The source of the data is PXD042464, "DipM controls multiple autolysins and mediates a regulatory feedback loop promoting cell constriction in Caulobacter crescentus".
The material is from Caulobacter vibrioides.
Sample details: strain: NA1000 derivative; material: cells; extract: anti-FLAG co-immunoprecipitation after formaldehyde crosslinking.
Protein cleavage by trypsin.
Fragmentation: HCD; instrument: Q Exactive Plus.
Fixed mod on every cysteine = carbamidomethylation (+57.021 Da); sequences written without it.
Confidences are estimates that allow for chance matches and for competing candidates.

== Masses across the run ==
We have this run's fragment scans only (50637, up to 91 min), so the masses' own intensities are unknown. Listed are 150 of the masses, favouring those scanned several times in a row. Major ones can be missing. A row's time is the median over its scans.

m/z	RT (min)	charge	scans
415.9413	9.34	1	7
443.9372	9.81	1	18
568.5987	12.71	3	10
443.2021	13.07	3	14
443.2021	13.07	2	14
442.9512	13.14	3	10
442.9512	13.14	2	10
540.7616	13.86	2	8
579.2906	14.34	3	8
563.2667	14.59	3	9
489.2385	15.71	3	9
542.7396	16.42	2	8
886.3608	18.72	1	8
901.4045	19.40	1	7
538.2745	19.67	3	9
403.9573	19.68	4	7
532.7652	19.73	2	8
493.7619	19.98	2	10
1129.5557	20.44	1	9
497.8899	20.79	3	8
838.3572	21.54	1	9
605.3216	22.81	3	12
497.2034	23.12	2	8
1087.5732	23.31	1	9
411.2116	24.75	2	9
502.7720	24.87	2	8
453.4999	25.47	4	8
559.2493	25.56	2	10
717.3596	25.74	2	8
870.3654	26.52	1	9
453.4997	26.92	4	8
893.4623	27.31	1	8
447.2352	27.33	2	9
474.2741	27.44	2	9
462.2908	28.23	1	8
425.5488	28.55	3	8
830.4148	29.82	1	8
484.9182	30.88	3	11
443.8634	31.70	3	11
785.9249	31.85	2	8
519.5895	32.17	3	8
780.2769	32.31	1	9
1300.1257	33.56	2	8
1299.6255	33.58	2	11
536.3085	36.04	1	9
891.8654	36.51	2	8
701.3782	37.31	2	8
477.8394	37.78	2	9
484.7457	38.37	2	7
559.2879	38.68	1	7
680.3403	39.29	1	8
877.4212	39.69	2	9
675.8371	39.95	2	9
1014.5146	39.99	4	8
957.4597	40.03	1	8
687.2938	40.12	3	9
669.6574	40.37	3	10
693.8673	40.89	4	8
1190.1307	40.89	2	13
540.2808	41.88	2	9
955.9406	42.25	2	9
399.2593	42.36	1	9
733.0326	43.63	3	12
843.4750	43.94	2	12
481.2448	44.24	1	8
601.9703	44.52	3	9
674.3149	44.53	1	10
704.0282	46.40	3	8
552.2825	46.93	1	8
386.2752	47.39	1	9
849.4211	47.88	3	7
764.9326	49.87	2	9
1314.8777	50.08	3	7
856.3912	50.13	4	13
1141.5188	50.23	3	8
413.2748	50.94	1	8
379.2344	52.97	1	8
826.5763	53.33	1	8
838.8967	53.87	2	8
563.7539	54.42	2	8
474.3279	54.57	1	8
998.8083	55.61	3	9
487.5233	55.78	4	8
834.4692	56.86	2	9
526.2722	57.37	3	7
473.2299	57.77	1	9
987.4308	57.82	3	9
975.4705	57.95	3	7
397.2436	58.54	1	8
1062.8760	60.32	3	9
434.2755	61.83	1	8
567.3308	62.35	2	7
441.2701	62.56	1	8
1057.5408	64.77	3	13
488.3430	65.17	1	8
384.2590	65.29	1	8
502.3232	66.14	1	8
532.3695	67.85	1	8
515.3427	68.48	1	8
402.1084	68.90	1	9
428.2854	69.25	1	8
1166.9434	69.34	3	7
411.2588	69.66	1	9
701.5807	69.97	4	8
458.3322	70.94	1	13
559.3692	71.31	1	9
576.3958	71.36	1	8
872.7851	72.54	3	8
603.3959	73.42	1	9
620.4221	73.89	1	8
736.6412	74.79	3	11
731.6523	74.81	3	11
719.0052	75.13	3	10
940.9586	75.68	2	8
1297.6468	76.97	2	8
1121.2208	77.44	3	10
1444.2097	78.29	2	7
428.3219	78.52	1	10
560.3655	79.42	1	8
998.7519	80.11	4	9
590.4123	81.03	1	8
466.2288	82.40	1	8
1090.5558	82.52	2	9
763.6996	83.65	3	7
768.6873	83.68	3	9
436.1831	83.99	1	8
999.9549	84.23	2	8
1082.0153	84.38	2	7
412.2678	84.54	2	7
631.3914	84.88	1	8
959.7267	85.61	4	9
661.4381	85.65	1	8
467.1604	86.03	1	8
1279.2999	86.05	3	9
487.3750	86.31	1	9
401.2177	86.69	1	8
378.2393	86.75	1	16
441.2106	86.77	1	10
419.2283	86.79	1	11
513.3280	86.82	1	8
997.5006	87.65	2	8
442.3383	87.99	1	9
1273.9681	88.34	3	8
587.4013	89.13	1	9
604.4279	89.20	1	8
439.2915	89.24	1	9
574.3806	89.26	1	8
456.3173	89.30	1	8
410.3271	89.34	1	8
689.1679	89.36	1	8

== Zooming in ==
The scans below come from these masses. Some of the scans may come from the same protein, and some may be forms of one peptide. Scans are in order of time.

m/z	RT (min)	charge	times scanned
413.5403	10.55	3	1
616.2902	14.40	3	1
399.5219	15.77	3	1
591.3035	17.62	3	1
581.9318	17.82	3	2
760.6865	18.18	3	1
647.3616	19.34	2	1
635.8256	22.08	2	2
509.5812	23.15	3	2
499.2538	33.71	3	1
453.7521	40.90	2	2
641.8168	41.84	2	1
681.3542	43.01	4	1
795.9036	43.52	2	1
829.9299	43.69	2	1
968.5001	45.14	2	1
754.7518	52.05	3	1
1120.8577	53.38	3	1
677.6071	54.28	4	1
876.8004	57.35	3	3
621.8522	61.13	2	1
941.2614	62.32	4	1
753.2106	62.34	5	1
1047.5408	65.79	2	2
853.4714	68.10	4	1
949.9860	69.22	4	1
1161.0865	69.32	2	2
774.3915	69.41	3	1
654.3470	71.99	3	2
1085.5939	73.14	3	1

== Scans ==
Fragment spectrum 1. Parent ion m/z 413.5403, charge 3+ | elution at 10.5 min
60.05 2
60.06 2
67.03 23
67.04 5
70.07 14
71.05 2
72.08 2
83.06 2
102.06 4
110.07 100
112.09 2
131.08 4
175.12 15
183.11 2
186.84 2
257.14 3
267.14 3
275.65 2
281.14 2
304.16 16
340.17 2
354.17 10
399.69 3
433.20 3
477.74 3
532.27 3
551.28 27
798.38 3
Matched peaks:
ion	m/z
y1	175.12
y2	304.16
y3	433.20
y4	532.27
y6	798.38
y6++	399.69
y7++	477.74
y8++	551.28
b5++	354.17
b4-NH3++	281.14
a2	257.14
immonium V	72.08
immonium E	102.06
immonium H	110.07
immonium R-NH3	112.09
Interpretation: HFRHEVEER
Confidence: secure, 99%

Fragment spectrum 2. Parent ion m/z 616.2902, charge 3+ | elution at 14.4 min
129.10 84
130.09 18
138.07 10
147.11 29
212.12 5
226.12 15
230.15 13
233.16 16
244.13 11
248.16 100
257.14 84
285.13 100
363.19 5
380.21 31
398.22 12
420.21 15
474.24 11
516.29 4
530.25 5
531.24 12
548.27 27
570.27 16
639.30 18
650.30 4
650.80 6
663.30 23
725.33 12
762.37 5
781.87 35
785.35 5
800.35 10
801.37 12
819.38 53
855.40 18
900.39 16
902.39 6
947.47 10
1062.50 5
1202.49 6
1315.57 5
Matched peaks:
ion	m/z
y1	147.11
y2	248.16
y3	363.19
y4	420.21
y5	548.27
y6	663.30
y7	762.37
y8	819.38
y9	947.47
y9++	474.24
y10	1062.50
y13++	639.30
y15++	725.33
y16++	781.87
y17++	855.40
b2	285.13
b3	398.22
b5	570.27
b9	900.39
b13++	650.30
b16++	800.35
y1-H2O	129.10
y1-NH3	130.09
y2-H2O	230.15
y5-H2O	530.25
y5-NH3	531.24
y8-H2O	801.37
b3-H2O	380.21
a2	257.14
internal DK	244.13
b13++ iso1	650.80
Interpretation: HFLGDGGTDKGVDQGDTK
Confidence: secure, 99%

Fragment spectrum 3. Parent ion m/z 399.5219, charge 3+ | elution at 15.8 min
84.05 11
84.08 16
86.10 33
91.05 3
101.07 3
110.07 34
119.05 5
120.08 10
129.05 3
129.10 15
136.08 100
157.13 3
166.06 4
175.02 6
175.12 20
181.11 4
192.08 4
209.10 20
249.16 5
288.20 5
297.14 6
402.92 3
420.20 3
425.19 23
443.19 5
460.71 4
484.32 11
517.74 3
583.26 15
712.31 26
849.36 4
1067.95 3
Matched peaks:
ion	m/z
y1	175.12
y3	420.20
y4	583.26
y5	712.31
y6	849.36
y6++	425.19
y7++	460.71
a2	249.16
internal AH-CO	181.11
internal AH	209.10
immonium E-H2O	84.05
immonium L/I	86.10
immonium H	110.07
immonium Y	136.08
Interpretation: YLAHEYMNR
Confidence: secure, 99%

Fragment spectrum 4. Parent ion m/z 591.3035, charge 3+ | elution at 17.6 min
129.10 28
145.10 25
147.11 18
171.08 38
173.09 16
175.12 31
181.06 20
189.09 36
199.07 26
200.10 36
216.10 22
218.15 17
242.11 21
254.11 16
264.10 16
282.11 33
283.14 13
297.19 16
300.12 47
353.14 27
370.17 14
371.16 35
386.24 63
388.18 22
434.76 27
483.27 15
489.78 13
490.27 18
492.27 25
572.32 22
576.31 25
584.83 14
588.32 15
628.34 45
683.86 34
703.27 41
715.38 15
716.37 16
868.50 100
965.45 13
Matched peaks:
ion	m/z
y1	147.11
y2	218.15
y3++	145.10
y4	386.24
y5	572.32
y8	868.50
y8++	434.76
y11++	584.83
y12++	628.34
y1-H2O	129.10
y9-NH3++	490.27
y11-NH3++	576.31
y13-NH3++	683.86
b2-H2O	199.07
b3-H2O	300.12
b4-H2O	371.16
a2	189.09
internal TA	173.09
internal AQ	200.10
internal QS	216.10
internal PAK	297.19
internal STAQ	388.18
internal PAKW	483.27
Interpretation: ESTAQSTAQPAKWPAAK
Confidence: secure, 99%

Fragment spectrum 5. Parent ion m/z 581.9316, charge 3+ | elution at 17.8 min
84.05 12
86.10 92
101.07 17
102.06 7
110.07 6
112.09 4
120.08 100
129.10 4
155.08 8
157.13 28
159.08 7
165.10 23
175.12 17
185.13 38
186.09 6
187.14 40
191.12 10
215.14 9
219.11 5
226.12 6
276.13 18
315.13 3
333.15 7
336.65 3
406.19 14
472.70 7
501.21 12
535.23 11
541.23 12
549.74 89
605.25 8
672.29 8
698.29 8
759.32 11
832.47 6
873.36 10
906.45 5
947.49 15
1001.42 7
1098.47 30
Matched peaks:
ion	m/z
y1	175.12
y3	406.19
y4	535.23
y5	672.29
y5++	336.65
y6	759.32
y7	873.36
y8++	472.70
y9	1001.42
y9++	501.21
y10	1098.47
y10++	549.74
b2	185.13
y10-NH3++	541.23
y11-H2O++	605.25
y13-NH3++	698.29
a2	157.13
internal PG	155.08
internal QG	186.09
internal AF-CO	191.12
internal AF	219.11
internal PGA	226.12
internal FQ	276.13
internal QGE	315.13
internal FQG	333.15
immonium E-H2O	84.05
immonium L/I	86.10
immonium Q	101.07
immonium E	102.06
immonium H	110.07
immonium R-NH3	112.09
immonium F	120.08
Interpretation: IAFQGEPGANSHEACR
Confidence: secure, 99%

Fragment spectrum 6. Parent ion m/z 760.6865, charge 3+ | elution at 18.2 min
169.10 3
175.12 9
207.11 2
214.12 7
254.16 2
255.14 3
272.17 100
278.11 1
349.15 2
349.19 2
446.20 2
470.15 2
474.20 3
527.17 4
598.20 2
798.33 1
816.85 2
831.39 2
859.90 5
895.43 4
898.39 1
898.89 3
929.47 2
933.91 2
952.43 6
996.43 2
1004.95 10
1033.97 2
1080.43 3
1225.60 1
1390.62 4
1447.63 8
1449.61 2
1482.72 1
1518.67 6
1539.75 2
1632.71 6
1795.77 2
Matched peaks:
ion	m/z
y1	175.12
y2	272.17
y2-H2O	254.16
y2-NH3	255.14
internal YN	278.11
Interpretation: GFPVYSDDM[+15.9949]TYNGLYGVLPR
Confidence: outside chance, 30%

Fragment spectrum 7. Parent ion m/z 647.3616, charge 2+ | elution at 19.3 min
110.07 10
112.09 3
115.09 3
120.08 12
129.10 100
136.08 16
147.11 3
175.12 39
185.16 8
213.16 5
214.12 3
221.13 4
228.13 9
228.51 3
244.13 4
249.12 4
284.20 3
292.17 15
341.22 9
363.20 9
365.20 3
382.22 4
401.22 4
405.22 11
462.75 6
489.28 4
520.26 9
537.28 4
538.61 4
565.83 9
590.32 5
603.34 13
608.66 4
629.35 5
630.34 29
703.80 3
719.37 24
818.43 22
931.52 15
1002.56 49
Matched peaks:
ion	m/z
y1	175.12
y5	489.28
y6	590.32
y7	719.37
y8	818.43
y9	931.52
y10	1002.56
y11++	565.83
b2	292.17
b3	363.20
internal LV-CO	185.16
internal LV	213.16
internal GAV	228.13
immonium R-NH3	112.09
immonium Y	136.08
Interpretation: YKALVETGAVSR
Confidence: secure, 99%

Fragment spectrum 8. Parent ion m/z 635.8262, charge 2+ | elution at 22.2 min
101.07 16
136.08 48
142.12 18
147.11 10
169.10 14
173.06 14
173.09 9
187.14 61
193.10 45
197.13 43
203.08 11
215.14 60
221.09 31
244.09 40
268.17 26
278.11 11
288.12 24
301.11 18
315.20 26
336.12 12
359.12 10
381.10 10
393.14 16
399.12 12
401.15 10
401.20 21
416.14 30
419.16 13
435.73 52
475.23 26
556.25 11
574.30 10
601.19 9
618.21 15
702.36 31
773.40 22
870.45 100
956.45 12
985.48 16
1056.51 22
Matched peaks:
ion	m/z
y1	147.11
y3	315.20
y4	475.23
y5	574.30
y7	702.36
y8	773.40
y9	870.45
y9++	435.73
y10	985.48
y11	1056.51
b2	215.14
b4	401.20
b10	956.45
b2-H2O	197.13
b3-H2O	268.17
a2	187.14
internal PA	169.10
internal TA	173.09
internal TAD	288.12
internal PAGAVC	556.25
Interpretation: LTADPAGAVCPAK
Confidence: secure, 99%

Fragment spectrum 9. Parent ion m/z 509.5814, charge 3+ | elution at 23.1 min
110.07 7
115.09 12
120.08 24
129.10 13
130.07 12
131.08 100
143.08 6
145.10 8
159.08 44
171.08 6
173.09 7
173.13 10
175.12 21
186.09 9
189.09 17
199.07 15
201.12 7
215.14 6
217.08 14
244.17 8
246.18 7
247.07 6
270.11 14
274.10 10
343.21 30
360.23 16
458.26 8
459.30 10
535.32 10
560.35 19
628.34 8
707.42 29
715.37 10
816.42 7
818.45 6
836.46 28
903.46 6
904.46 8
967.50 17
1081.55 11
Matched peaks:
ion	m/z
y1	175.12
y3	360.23
y4	459.30
y5	560.35
y6	707.42
y7	836.46
y8	967.50
y9	1081.55
b2	159.08
b3	274.10
y3-NH3	343.21
y7-H2O	818.45
a2	131.08
internal TA-CO	145.10
internal TA	173.09
internal TV-CO	173.13
internal AN	186.09
internal DT-CO	189.09
internal DT-H2O	199.07
internal TV	201.12
internal DT	217.08
immonium F	120.08
Interpretation: SADTANMEFTVGKR
Confidence: secure, 99%

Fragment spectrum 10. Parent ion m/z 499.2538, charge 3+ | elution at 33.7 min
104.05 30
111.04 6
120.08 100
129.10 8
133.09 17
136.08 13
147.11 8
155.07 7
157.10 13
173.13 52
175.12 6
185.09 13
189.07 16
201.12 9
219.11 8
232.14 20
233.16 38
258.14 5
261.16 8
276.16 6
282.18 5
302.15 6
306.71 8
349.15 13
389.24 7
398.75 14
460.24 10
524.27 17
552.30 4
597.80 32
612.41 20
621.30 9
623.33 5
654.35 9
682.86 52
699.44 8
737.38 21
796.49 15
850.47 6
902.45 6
Matched peaks:
ion	m/z
y1	175.12
y2	232.14
y5	621.30
y8++	460.24
y9++	524.27
y10++	597.80
y11++	654.35
y12++	682.86
b2	189.07
b3	302.15
y8-NH3	902.45
immonium M	104.05
immonium F	120.08
immonium Y	136.08
Interpretation: MGLFQAARPYEGR
Confidence: secure, 99%
Likely also present: FLNAYIEK, charge 2, m/z 499.27; its peaks: y1 147.11, b2 261.16, y3 389.24, y4 552.30, y5 623.33, y6 737.38, y7 850.47

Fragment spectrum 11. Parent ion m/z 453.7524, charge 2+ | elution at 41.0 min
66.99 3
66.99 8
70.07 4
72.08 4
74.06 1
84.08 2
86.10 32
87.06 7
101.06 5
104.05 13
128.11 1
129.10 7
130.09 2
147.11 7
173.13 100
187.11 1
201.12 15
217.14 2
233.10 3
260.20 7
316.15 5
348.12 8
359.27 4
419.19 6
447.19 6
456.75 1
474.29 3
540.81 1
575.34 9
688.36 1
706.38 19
Matched peaks:
ion	m/z
y1	147.11
y2	260.20
y3	359.27
y4	474.29
y5	575.34
y6	706.38
b2	201.12
y1-H2O	129.10
y1-NH3	130.09
y6-H2O	688.36
a2	173.13
internal MT	233.10
internal TDV	316.15
internal MTD	348.12
internal MTDV	447.19
immonium V	72.08
immonium T	74.06
immonium K-NH3	84.08
immonium L/I	86.10
immonium M	104.05
Interpretation: SLMTDVLK
Confidence: secure, 99%

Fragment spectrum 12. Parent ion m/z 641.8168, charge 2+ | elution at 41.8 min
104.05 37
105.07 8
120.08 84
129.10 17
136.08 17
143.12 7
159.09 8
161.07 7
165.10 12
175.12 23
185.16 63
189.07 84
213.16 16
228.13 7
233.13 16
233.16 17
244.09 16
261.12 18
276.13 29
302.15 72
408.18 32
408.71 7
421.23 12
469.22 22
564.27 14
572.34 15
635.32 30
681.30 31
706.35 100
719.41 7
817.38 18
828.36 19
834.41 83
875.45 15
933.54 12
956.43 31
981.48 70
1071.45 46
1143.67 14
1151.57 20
Compared with scan 10, this peptide measures about 213.12 Da lighter. Recurring here: that scan's b2 and b3. Moved by the same mass: scan 10's y5 to 408.18 (y3 here).
Matched peaks:
ion	m/z
y3	408.18
y4	564.27
y5	635.32
y6	706.35
y7	834.41
y8	981.48
y10	1151.57
b2	189.07
b3	302.15
b8	875.45
y7-NH3	817.38
y7-H2O++	408.71
a2	161.07
internal PY-CO	233.13
internal PY	261.12
internal FQ	276.13
immonium M	104.05
immonium F	120.08
immonium Y	136.08
Interpretation: MGLFQAARPYE
Confidence: secure, 99%

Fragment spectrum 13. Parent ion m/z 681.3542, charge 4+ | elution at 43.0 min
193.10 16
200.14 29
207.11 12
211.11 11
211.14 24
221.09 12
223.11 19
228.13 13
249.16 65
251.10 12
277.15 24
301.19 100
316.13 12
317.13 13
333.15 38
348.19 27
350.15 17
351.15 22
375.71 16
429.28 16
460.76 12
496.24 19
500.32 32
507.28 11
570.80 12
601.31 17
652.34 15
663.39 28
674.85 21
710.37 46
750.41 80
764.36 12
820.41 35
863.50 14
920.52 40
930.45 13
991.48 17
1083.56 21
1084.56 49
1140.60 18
Matched peaks:
ion	m/z
y3	301.19
y4	429.28
y5	500.32
y6	663.39
y7	750.41
y7++	375.71
y8	863.50
y9	920.52
y9++	460.76
y11	1140.60
y11++	570.80
y12++	652.34
b2	228.13
b9	991.48
b9++	496.24
b11++	601.31
b12++	674.85
b13++	710.37
b15++	820.41
b17++	930.45
b2-NH3	211.11
b7-H2O++	348.19
a2	200.14
internal GY-CO	193.10
internal PL	211.14
internal GY	221.09
internal SY-CO	223.11
internal SY	251.10
Interpretation: LNKGDKGYDPLFAYGYGLSYAKPGK
Confidence: secure, 99%

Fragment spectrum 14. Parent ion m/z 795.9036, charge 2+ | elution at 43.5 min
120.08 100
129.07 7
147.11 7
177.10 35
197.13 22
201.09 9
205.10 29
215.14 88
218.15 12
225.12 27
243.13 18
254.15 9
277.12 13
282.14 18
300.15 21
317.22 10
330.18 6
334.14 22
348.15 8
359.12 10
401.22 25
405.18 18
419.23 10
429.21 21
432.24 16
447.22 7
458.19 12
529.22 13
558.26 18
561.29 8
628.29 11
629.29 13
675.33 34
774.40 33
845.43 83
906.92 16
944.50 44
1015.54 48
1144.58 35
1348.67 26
Matched peaks:
ion	m/z
y1	147.11
y2	218.15
y3	317.22
y4	432.24
y5	561.29
y6	675.33
y7	774.40
y8	845.43
y9	944.50
y10	1015.54
y11	1144.58
y13	1348.67
b2	243.13
b3	300.15
b4	447.22
b2-H2O	225.12
b3-H2O	282.14
b4-H2O	429.21
b5-H2O	558.26
b6-H2O	629.29
a2	215.14
a4	419.23
internal GF-CO	177.10
internal EA	201.09
internal GF	205.10
internal FE	277.12
internal GFE	334.14
internal FEA	348.15
internal NED	359.12
internal GFEA	405.18
internal VNED	458.19
immonium F	120.08
Interpretation: EIGFEAVAVNEDVAK
Confidence: secure, 99%

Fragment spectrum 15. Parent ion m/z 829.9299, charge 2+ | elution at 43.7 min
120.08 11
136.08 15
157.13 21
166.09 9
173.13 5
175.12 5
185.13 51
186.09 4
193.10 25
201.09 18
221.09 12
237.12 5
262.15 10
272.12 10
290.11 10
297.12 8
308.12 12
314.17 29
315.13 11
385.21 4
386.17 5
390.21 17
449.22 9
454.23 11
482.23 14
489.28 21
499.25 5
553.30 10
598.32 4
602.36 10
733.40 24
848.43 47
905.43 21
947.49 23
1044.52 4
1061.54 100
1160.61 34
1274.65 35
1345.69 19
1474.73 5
Matched peaks:
ion	m/z
y1	175.12
y2	262.15
y3	390.21
y4	489.28
y5	602.36
y6	733.40
y7	848.43
y8	947.49
y9	1061.54
y10	1160.61
y11	1274.65
y12	1345.69
y13	1474.73
b2	185.13
b3	314.17
b4	385.21
b5	499.25
b6	598.32
y9-NH3	1044.52
b5-NH3	482.23
a2	157.13
internal AN	186.09
internal AE	201.09
internal AEA	272.12
internal EAN-H2O	297.12
internal EAN	315.13
internal AEAN	386.17
Interpretation: LAEANVNVDMIVQSR
Confidence: secure, 99%

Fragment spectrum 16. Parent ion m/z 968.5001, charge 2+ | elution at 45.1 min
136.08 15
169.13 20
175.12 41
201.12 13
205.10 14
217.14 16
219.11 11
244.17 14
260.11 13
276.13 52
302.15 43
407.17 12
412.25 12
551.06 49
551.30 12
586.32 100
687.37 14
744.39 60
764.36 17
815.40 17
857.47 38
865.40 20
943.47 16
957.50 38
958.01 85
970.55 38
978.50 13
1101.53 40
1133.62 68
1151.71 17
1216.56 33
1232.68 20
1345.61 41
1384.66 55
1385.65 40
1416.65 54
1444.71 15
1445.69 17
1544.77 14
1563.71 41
Matched peaks:
ion	m/z
y2	244.17
y6	586.32
y7	687.37
y8	744.39
y9	857.47
y10	970.55
y11	1133.62
y12	1232.68
b2	201.12
immonium Y	136.08
Interpretation: ISDADTTVYILGTPGSTPK
Confidence: secure, 99%

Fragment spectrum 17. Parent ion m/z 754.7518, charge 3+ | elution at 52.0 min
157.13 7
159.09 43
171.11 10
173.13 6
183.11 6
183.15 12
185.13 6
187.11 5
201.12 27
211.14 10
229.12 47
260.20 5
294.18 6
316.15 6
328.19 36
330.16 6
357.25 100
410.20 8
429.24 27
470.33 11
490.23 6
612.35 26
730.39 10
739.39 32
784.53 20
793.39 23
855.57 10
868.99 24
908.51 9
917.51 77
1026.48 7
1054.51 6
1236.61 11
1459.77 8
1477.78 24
Matched peaks:
ion	m/z
y2	260.20
y3	357.25
y4	470.33
y7	784.53
y8	855.57
y17++	868.99
y18++	917.51
b2	229.12
b3	328.19
b4	429.24
y18-H2O++	908.51
a2	201.12
internal IP-CO	183.15
internal SV	187.11
internal IP	211.14
internal DVT	316.15
internal PPAGS	410.20
immonium W	159.09
Interpretation: LDVTPPAGSPTGQWASVKIPLK
Confidence: probable, 90%

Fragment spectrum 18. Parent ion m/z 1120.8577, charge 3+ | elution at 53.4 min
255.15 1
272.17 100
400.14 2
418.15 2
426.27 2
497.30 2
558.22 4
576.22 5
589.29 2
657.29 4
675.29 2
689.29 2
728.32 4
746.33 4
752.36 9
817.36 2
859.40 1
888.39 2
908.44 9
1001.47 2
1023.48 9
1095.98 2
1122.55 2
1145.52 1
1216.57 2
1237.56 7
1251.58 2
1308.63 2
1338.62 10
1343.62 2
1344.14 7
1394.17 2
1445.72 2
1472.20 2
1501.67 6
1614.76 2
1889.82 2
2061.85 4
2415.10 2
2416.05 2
Matched peaks:
ion	m/z
y2	272.17
y5	589.29
y6	752.36
y8	908.44
y9	1023.48
y10	1122.55
y11	1237.56
y12	1338.62
y13	1501.67
y14	1614.76
y16	1889.82
y18	2061.85
y23++	1251.58
y25++	1343.62
y28++	1472.20
b5	418.15
b7	576.22
b8	675.29
b9	746.33
b10	859.40
b12	1001.47
y2-NH3	255.15
b5-H2O	400.14
b7-H2O	558.22
b8-H2O	657.29
b9-H2O	728.32
Interpretation: GGSDTSAVAIAAAVKGDCDIYTDVDGVYTTDPR
Confidence: secure, 99%

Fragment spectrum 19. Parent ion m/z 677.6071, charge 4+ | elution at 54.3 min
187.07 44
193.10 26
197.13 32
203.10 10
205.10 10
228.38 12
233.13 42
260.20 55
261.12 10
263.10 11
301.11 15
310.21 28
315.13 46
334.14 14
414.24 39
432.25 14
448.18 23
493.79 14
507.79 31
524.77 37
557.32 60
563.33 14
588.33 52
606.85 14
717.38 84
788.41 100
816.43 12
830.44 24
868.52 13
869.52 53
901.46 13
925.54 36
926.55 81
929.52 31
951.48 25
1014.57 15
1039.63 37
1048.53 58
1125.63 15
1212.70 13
Matched peaks:
ion	m/z
y2	260.20
y4	432.25
y6	588.33
y7	717.38
y8	788.41
y9	951.48
y10	1048.53
y10++	524.77
b2	263.10
b7	830.44
b9	1014.57
b9++	507.79
b10++	557.32
b11	1212.70
b11++	606.85
internal GE	187.07
internal FG	205.10
internal PY-CO	233.13
internal PY	261.12
internal GEN	301.11
internal FGE	334.14
internal FGEN	448.18
Interpretation: FDKKPDVAIVVFGENPYAEGVGDLK
Confidence: secure, 99%

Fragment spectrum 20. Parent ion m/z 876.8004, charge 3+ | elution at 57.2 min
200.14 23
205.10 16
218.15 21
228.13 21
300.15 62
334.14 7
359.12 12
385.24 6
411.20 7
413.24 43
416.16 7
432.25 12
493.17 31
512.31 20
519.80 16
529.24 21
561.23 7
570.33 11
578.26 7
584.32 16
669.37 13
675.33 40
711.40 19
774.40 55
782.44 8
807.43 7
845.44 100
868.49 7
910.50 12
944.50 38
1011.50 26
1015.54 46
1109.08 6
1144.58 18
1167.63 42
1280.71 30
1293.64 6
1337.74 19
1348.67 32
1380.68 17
Relative to scan 14, this peptide measures about 1037.59 Da heavier. The peaks in common include that scan's y4, y6, y7, y8, y9, y10, y11 and y13. Moved by the same mass: that scan's b2 to 1280.71 (b12 here), b3 to 1337.74 (b13 here).
Matched peaks:
ion	m/z
y2	218.15
y4	432.25
y6	675.33
y7	774.40
y8	845.44
y9	944.50
y10	1015.54
y11	1144.58
y13	1348.67
b3	300.15
b4	413.24
b5	512.31
b7	711.40
b8	782.44
b9	910.50
b10++	519.80
b11	1167.63
b11++	584.32
b12	1280.71
b13	1337.74
b13++	669.37
b15++	807.43
y2-H2O	200.14
a4	385.24
internal GF	205.10
internal VQ	228.13
internal GFE	334.14
internal NED	359.12
Interpretation: AVEIVQAAQKEIGFEAVAVNEDVAK
Confidence: secure, 99%

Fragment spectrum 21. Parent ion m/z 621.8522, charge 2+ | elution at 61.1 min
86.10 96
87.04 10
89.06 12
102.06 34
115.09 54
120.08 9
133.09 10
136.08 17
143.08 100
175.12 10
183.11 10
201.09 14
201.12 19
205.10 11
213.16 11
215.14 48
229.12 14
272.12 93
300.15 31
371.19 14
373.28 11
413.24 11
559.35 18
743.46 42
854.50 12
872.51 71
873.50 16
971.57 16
Matched peaks:
ion	m/z
y3	373.28
y5	559.35
y7	743.46
y8	872.51
y9	971.57
b2	143.08
b3	272.12
b4	371.19
y8-H2O	854.50
a2	115.09
internal AE	201.09
internal EV-CO	201.12
internal EV	229.12
internal AEV	300.15
internal VEAL	413.24
immonium L/I	86.10
immonium E	102.06
Interpretation: AAEVEALADLLK
Confidence: secure, 99%

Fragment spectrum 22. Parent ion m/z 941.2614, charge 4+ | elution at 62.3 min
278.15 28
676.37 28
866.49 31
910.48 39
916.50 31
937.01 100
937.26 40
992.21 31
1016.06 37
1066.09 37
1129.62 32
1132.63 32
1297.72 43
Matched peaks:
ion	m/z
y2	278.15
y6	676.37
y17++	866.49
y21++	1129.62
b11	1132.63
b19++	1016.06
precursor-NH3++++	937.01
precursor-NH3++++ iso1	937.26
Interpretation: GPEPRPVTLGQTVGDKWLVTSGLNAGDKVIVEGLMK
Confidence: uncertain, 60%

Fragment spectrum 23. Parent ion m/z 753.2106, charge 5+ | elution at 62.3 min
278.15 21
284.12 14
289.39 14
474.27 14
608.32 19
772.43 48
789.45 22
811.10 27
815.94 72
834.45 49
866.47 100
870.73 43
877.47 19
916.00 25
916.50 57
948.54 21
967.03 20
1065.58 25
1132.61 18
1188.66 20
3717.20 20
Matched peaks:
ion	m/z
y2	278.15
y7	789.45
y11	1188.66
y15++	772.43
y16++	815.94
y17++	866.47
y18++	916.00
y20++	1065.58
y25+++	877.47
b3	284.12
b8	834.45
b9++	474.27
b11	1132.61
b12-H2O++	608.32
Interpretation: GPEPRPVTLGQTVGDKWLVTSGLNAGDKVIVEGLMK
Confidence: probable, 90%

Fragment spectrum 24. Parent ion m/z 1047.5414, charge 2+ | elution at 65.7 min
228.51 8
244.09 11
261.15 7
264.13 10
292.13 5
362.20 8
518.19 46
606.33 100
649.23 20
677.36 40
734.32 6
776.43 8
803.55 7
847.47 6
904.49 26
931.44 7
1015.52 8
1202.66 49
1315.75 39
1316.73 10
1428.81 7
Matched peaks:
ion	m/z
y3	261.15
y4	362.20
y6	606.33
y7	677.36
y8	776.43
y9	847.47
y10	904.49
y13	1202.66
y14	1315.75
y15	1428.81
b2	292.13
y11-NH3	1015.52
b5-NH3	518.19
b6-NH3	649.23
b9-H2O	931.44
a2	264.13
internal GGE	244.09
Interpretation: QYGGEMILGLQGAVAPFTGGK
Confidence: secure, 99%

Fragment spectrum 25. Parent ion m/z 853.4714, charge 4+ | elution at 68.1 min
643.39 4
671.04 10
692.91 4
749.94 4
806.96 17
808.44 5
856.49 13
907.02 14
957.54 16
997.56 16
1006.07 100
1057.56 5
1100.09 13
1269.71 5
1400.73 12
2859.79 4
Matched peaks:
ion	m/z
y13++	692.91
y14++	749.94
y15++	806.96
y16++	856.49
y17++	907.02
y18++	957.54
y19++	1006.07
y19+++	671.04
y21++	1100.09
b13	1269.71
b14	1400.73
y19-NH3++	997.56
Interpretation: LKPPFPAGAGLYGMPTTVNNVESIAVAGTILRR
Confidence: probable, 90%

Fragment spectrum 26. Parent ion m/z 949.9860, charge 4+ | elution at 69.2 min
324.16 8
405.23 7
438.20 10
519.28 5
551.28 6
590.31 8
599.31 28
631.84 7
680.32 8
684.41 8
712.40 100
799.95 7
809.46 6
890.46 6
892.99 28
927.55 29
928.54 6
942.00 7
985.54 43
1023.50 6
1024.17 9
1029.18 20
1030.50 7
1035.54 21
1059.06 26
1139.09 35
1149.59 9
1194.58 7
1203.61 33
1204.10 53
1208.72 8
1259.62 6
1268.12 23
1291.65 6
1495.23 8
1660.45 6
Matched peaks:
ion	m/z
y15++	799.95
y17++	892.99
y19++	985.54
y20++	1059.06
y21++	1139.09
y22++	1203.61
y23++	1268.12
y28+++	1029.18
b5	599.31
b6	712.40
b7	809.46
b7++	405.23
b9	1035.54
b10	1149.59
b11++	631.84
y22-H2O++	1194.58
y23-NH3++	1259.62
a6	684.41
internal PPE	324.16
internal PPEN	438.20
internal PPENL	551.28
internal PPENLE	680.32
y22++ iso1	1204.10
Interpretation: ARIEEIPPENLEECFANGEIAVIAGFQGVTPNRR
Confidence: probable, 90%

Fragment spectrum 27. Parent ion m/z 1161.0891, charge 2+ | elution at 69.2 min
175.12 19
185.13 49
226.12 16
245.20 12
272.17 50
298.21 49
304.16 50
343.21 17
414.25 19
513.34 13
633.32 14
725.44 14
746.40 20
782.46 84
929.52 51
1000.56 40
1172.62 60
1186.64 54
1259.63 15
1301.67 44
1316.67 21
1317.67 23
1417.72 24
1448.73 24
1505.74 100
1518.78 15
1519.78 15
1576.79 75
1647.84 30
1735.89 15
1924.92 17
Matched peaks:
ion	m/z
y1	175.12
y2	272.17
y3	343.21
y4	414.25
y7	725.44
y8	782.46
y9	929.52
y10	1000.56
y11	1186.64
y12	1301.67
y13	1448.73
y14	1505.74
y15	1576.79
y16	1647.84
b3-H2O	226.12
internal AL	185.13
Interpretation: ATALETSAAGFDWAFGPTLAAPR
Confidence: probable, 90%

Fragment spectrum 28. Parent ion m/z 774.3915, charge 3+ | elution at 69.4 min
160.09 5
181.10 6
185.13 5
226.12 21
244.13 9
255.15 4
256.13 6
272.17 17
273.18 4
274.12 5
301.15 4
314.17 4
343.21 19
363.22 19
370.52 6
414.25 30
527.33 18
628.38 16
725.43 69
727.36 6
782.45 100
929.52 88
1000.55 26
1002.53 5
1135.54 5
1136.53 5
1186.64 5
Same neutral mass as scan 27, at another charge and at about the same time. Recurring here: scan 27's y2, y3, y4, y7, y8, y9, y10 and y11.
Matched peaks:
ion	m/z
y2	272.17
y3	343.21
y4	414.25
y5	527.33
y6	628.38
y7	725.43
y7++	363.22
y8	782.45
y9	929.52
y10	1000.55
y11	1186.64
b3	244.13
b12	1135.54
y2-NH3	255.15
b3-H2O	226.12
b8-H2O	727.36
internal AL	185.13
internal GPT	256.13
internal ALE	314.17
Interpretation: ATALETSAAGFDWAFGPTLAAPR
Confidence: secure, 99%

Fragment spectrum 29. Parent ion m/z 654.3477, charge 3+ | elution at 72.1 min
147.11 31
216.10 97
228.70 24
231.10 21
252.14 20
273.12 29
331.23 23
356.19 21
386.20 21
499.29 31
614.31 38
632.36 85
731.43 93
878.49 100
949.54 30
Matched peaks:
ion	m/z
y1	147.11
y3	331.23
y6	632.36
y7	731.43
y8	878.49
y9	949.54
b2	216.10
b3	273.12
b4	386.20
b5	499.29
b6	614.31
internal TE	231.10
Interpretation: SQGLIDPATEAFVDSVLAK
Confidence: secure, 99%

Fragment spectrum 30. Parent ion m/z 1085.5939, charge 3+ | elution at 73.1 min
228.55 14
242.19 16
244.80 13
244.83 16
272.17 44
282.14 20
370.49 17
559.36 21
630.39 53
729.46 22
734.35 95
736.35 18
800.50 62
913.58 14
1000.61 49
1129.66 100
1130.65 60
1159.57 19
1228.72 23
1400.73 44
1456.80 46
Matched peaks:
ion	m/z
y5	559.36
y6	630.39
y7	729.46
y8	800.50
y9	913.58
y10	1000.61
y11	1129.66
y12	1228.72
y14	1456.80
b2	242.19
b14	1400.73
Interpretation: LKPPFPAGAGLYGMPTTVNNVESIAVAGTILR
Confidence: probable, 90%

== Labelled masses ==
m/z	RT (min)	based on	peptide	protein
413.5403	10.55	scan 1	HFRHEVEER	nuoF
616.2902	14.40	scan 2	HFLGDGGTDKGVDQGDTK	Glucan 1,4-beta-glucosidase (A0A0H3C7X7)
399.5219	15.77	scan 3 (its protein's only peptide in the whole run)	YLAHEYMNR	Methyltransferase (A0A0H3C8J9) (rests on one peptide)
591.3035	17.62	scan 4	ESTAQSTAQPAKWPAAK	Glucan 1,4-beta-glucosidase (A0A0H3C7X7)
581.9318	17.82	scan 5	IAFQGEPGANSHEACR	prephenate dehydratase (A0A0H3CAK0)
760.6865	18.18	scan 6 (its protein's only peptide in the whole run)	GFPVYSDDM[+15.9949]TYNGLYGVLPR (only a guess)	TonB-dependent receptor (A0A0H3CAJ6), if the peptide is right (rests on one peptide)
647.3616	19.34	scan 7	YKALVETGAVSR	Periplasmic multidrug efflux lipoprotein (A0A0H3C5Q7)
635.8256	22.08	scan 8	LTADPAGAVCPAK	Glucan 1,4-beta-glucosidase (A0A0H3C7X7)
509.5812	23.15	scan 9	SADTANMEFTVGKR	Aspartokinase (A0A0H3C6R1)
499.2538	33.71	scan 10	MGLFQAARPYEGR	Glucan 1,4-beta-glucosidase (A0A0H3C7X7)
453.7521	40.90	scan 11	SLMTDVLK	Glucan 1,4-beta-glucosidase (A0A0H3C7X7)
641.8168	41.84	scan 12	MGLFQAARPYE	Glucan 1,4-beta-glucosidase (A0A0H3C7X7)
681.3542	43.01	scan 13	LNKGDKGYDPLFAYGYGLSYAKPGK	Glucan 1,4-beta-glucosidase (A0A0H3C7X7)
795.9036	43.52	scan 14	EIGFEAVAVNEDVAK	Aspartokinase (A0A0H3C6R1)
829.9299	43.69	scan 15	LAEANVNVDMIVQSR	Aspartokinase (A0A0H3C6R1)
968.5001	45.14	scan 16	ISDADTTVYILGTPGSTPK	GumN superfamily protein (A0A0H3C5F2)
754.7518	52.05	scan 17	LDVTPPAGSPTGQWASVKIPLK	Glucan 1,4-beta-glucosidase (A0A0H3C7X7)
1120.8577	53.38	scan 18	GGSDTSAVAIAAAVKGDCDIYTDVDGVYTTDPR	Aspartokinase (A0A0H3C6R1)
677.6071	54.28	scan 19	FDKKPDVAIVVFGENPYAEGVGDLK	Glucan 1,4-beta-glucosidase (A0A0H3C7X7)
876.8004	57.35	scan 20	AVEIVQAAQKEIGFEAVAVNEDVAK	Aspartokinase (A0A0H3C6R1)
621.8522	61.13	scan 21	AAEVEALADLLK	GumN superfamily protein (A0A0H3C5F2)
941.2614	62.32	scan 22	GPEPRPVTLGQTVGDKWLVTSGLNAGDKVIVEGLMK (uncertain)	Periplasmic multidrug efflux lipoprotein (A0A0H3C5Q7), if the peptide is right
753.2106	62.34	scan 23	GPEPRPVTLGQTVGDKWLVTSGLNAGDKVIVEGLMK	Periplasmic multidrug efflux lipoprotein (A0A0H3C5Q7)
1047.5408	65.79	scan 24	QYGGEMILGLQGAVAPFTGGK	Glucan 1,4-beta-glucosidase (A0A0H3C7X7)
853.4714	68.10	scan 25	LKPPFPAGAGLYGMPTTVNNVESIAVAGTILRR	nuoF
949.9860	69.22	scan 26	ARIEEIPPENLEECFANGEIAVIAGFQGVTPNRR	Aspartokinase (A0A0H3C6R1)
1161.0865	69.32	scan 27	ATALETSAAGFDWAFGPTLAAPR	Glucan 1,4-beta-glucosidase (A0A0H3C7X7)
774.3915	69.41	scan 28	ATALETSAAGFDWAFGPTLAAPR	Glucan 1,4-beta-glucosidase (A0A0H3C7X7)
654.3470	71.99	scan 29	SQGLIDPATEAFVDSVLAK	Glucan 1,4-beta-glucosidase (A0A0H3C7X7)
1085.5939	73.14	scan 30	LKPPFPAGAGLYGMPTTVNNVESIAVAGTILR	nuoF

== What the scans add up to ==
- Scans 1, 25 and 30: 3 peptides of NADH-quinone oxidoreductase subunit F (nuoF, A0A0H3C9B9). These scans cover residues 195-227 and 411-419 of its 439 residues.
- Scans 2, 4, 8, 10, 11, 12, 13, 17, 19, 24, 27, 28 and 29: 12 peptides of Glucan 1,4-beta-glucosidase (CCNA_00839, A0A0H3C7X7). These scans cover residues 26-61, 174-196, 216-236, 251-268, 310-317, 396-408, 506-530, 624-648, 758-779 and 812-824 of its 826 residues.
- Scans 7 and 23: 2 peptides of Periplasmic multidrug efflux lipoprotein (CCNA_00851, A0A0H3C5Q7). These scans cover residues 131-142 and 331-366 of its 388 residues. Scan 22 may belong here too.
- Scans 9, 14, 15, 18, 20 and 26: 6 peptides of Aspartokinase (CCNA_00886, A0A0H3C6R1). These scans cover residues 116-149, 156-188, 292-306, 309-322 and 327-351 of its 415 residues.
- Scans 16 and 21: 2 peptides of GumN superfamily protein (CCNA_00733, A0A0H3C5F2). These scans cover residues 48-66 and 265-276 of its 312 residues.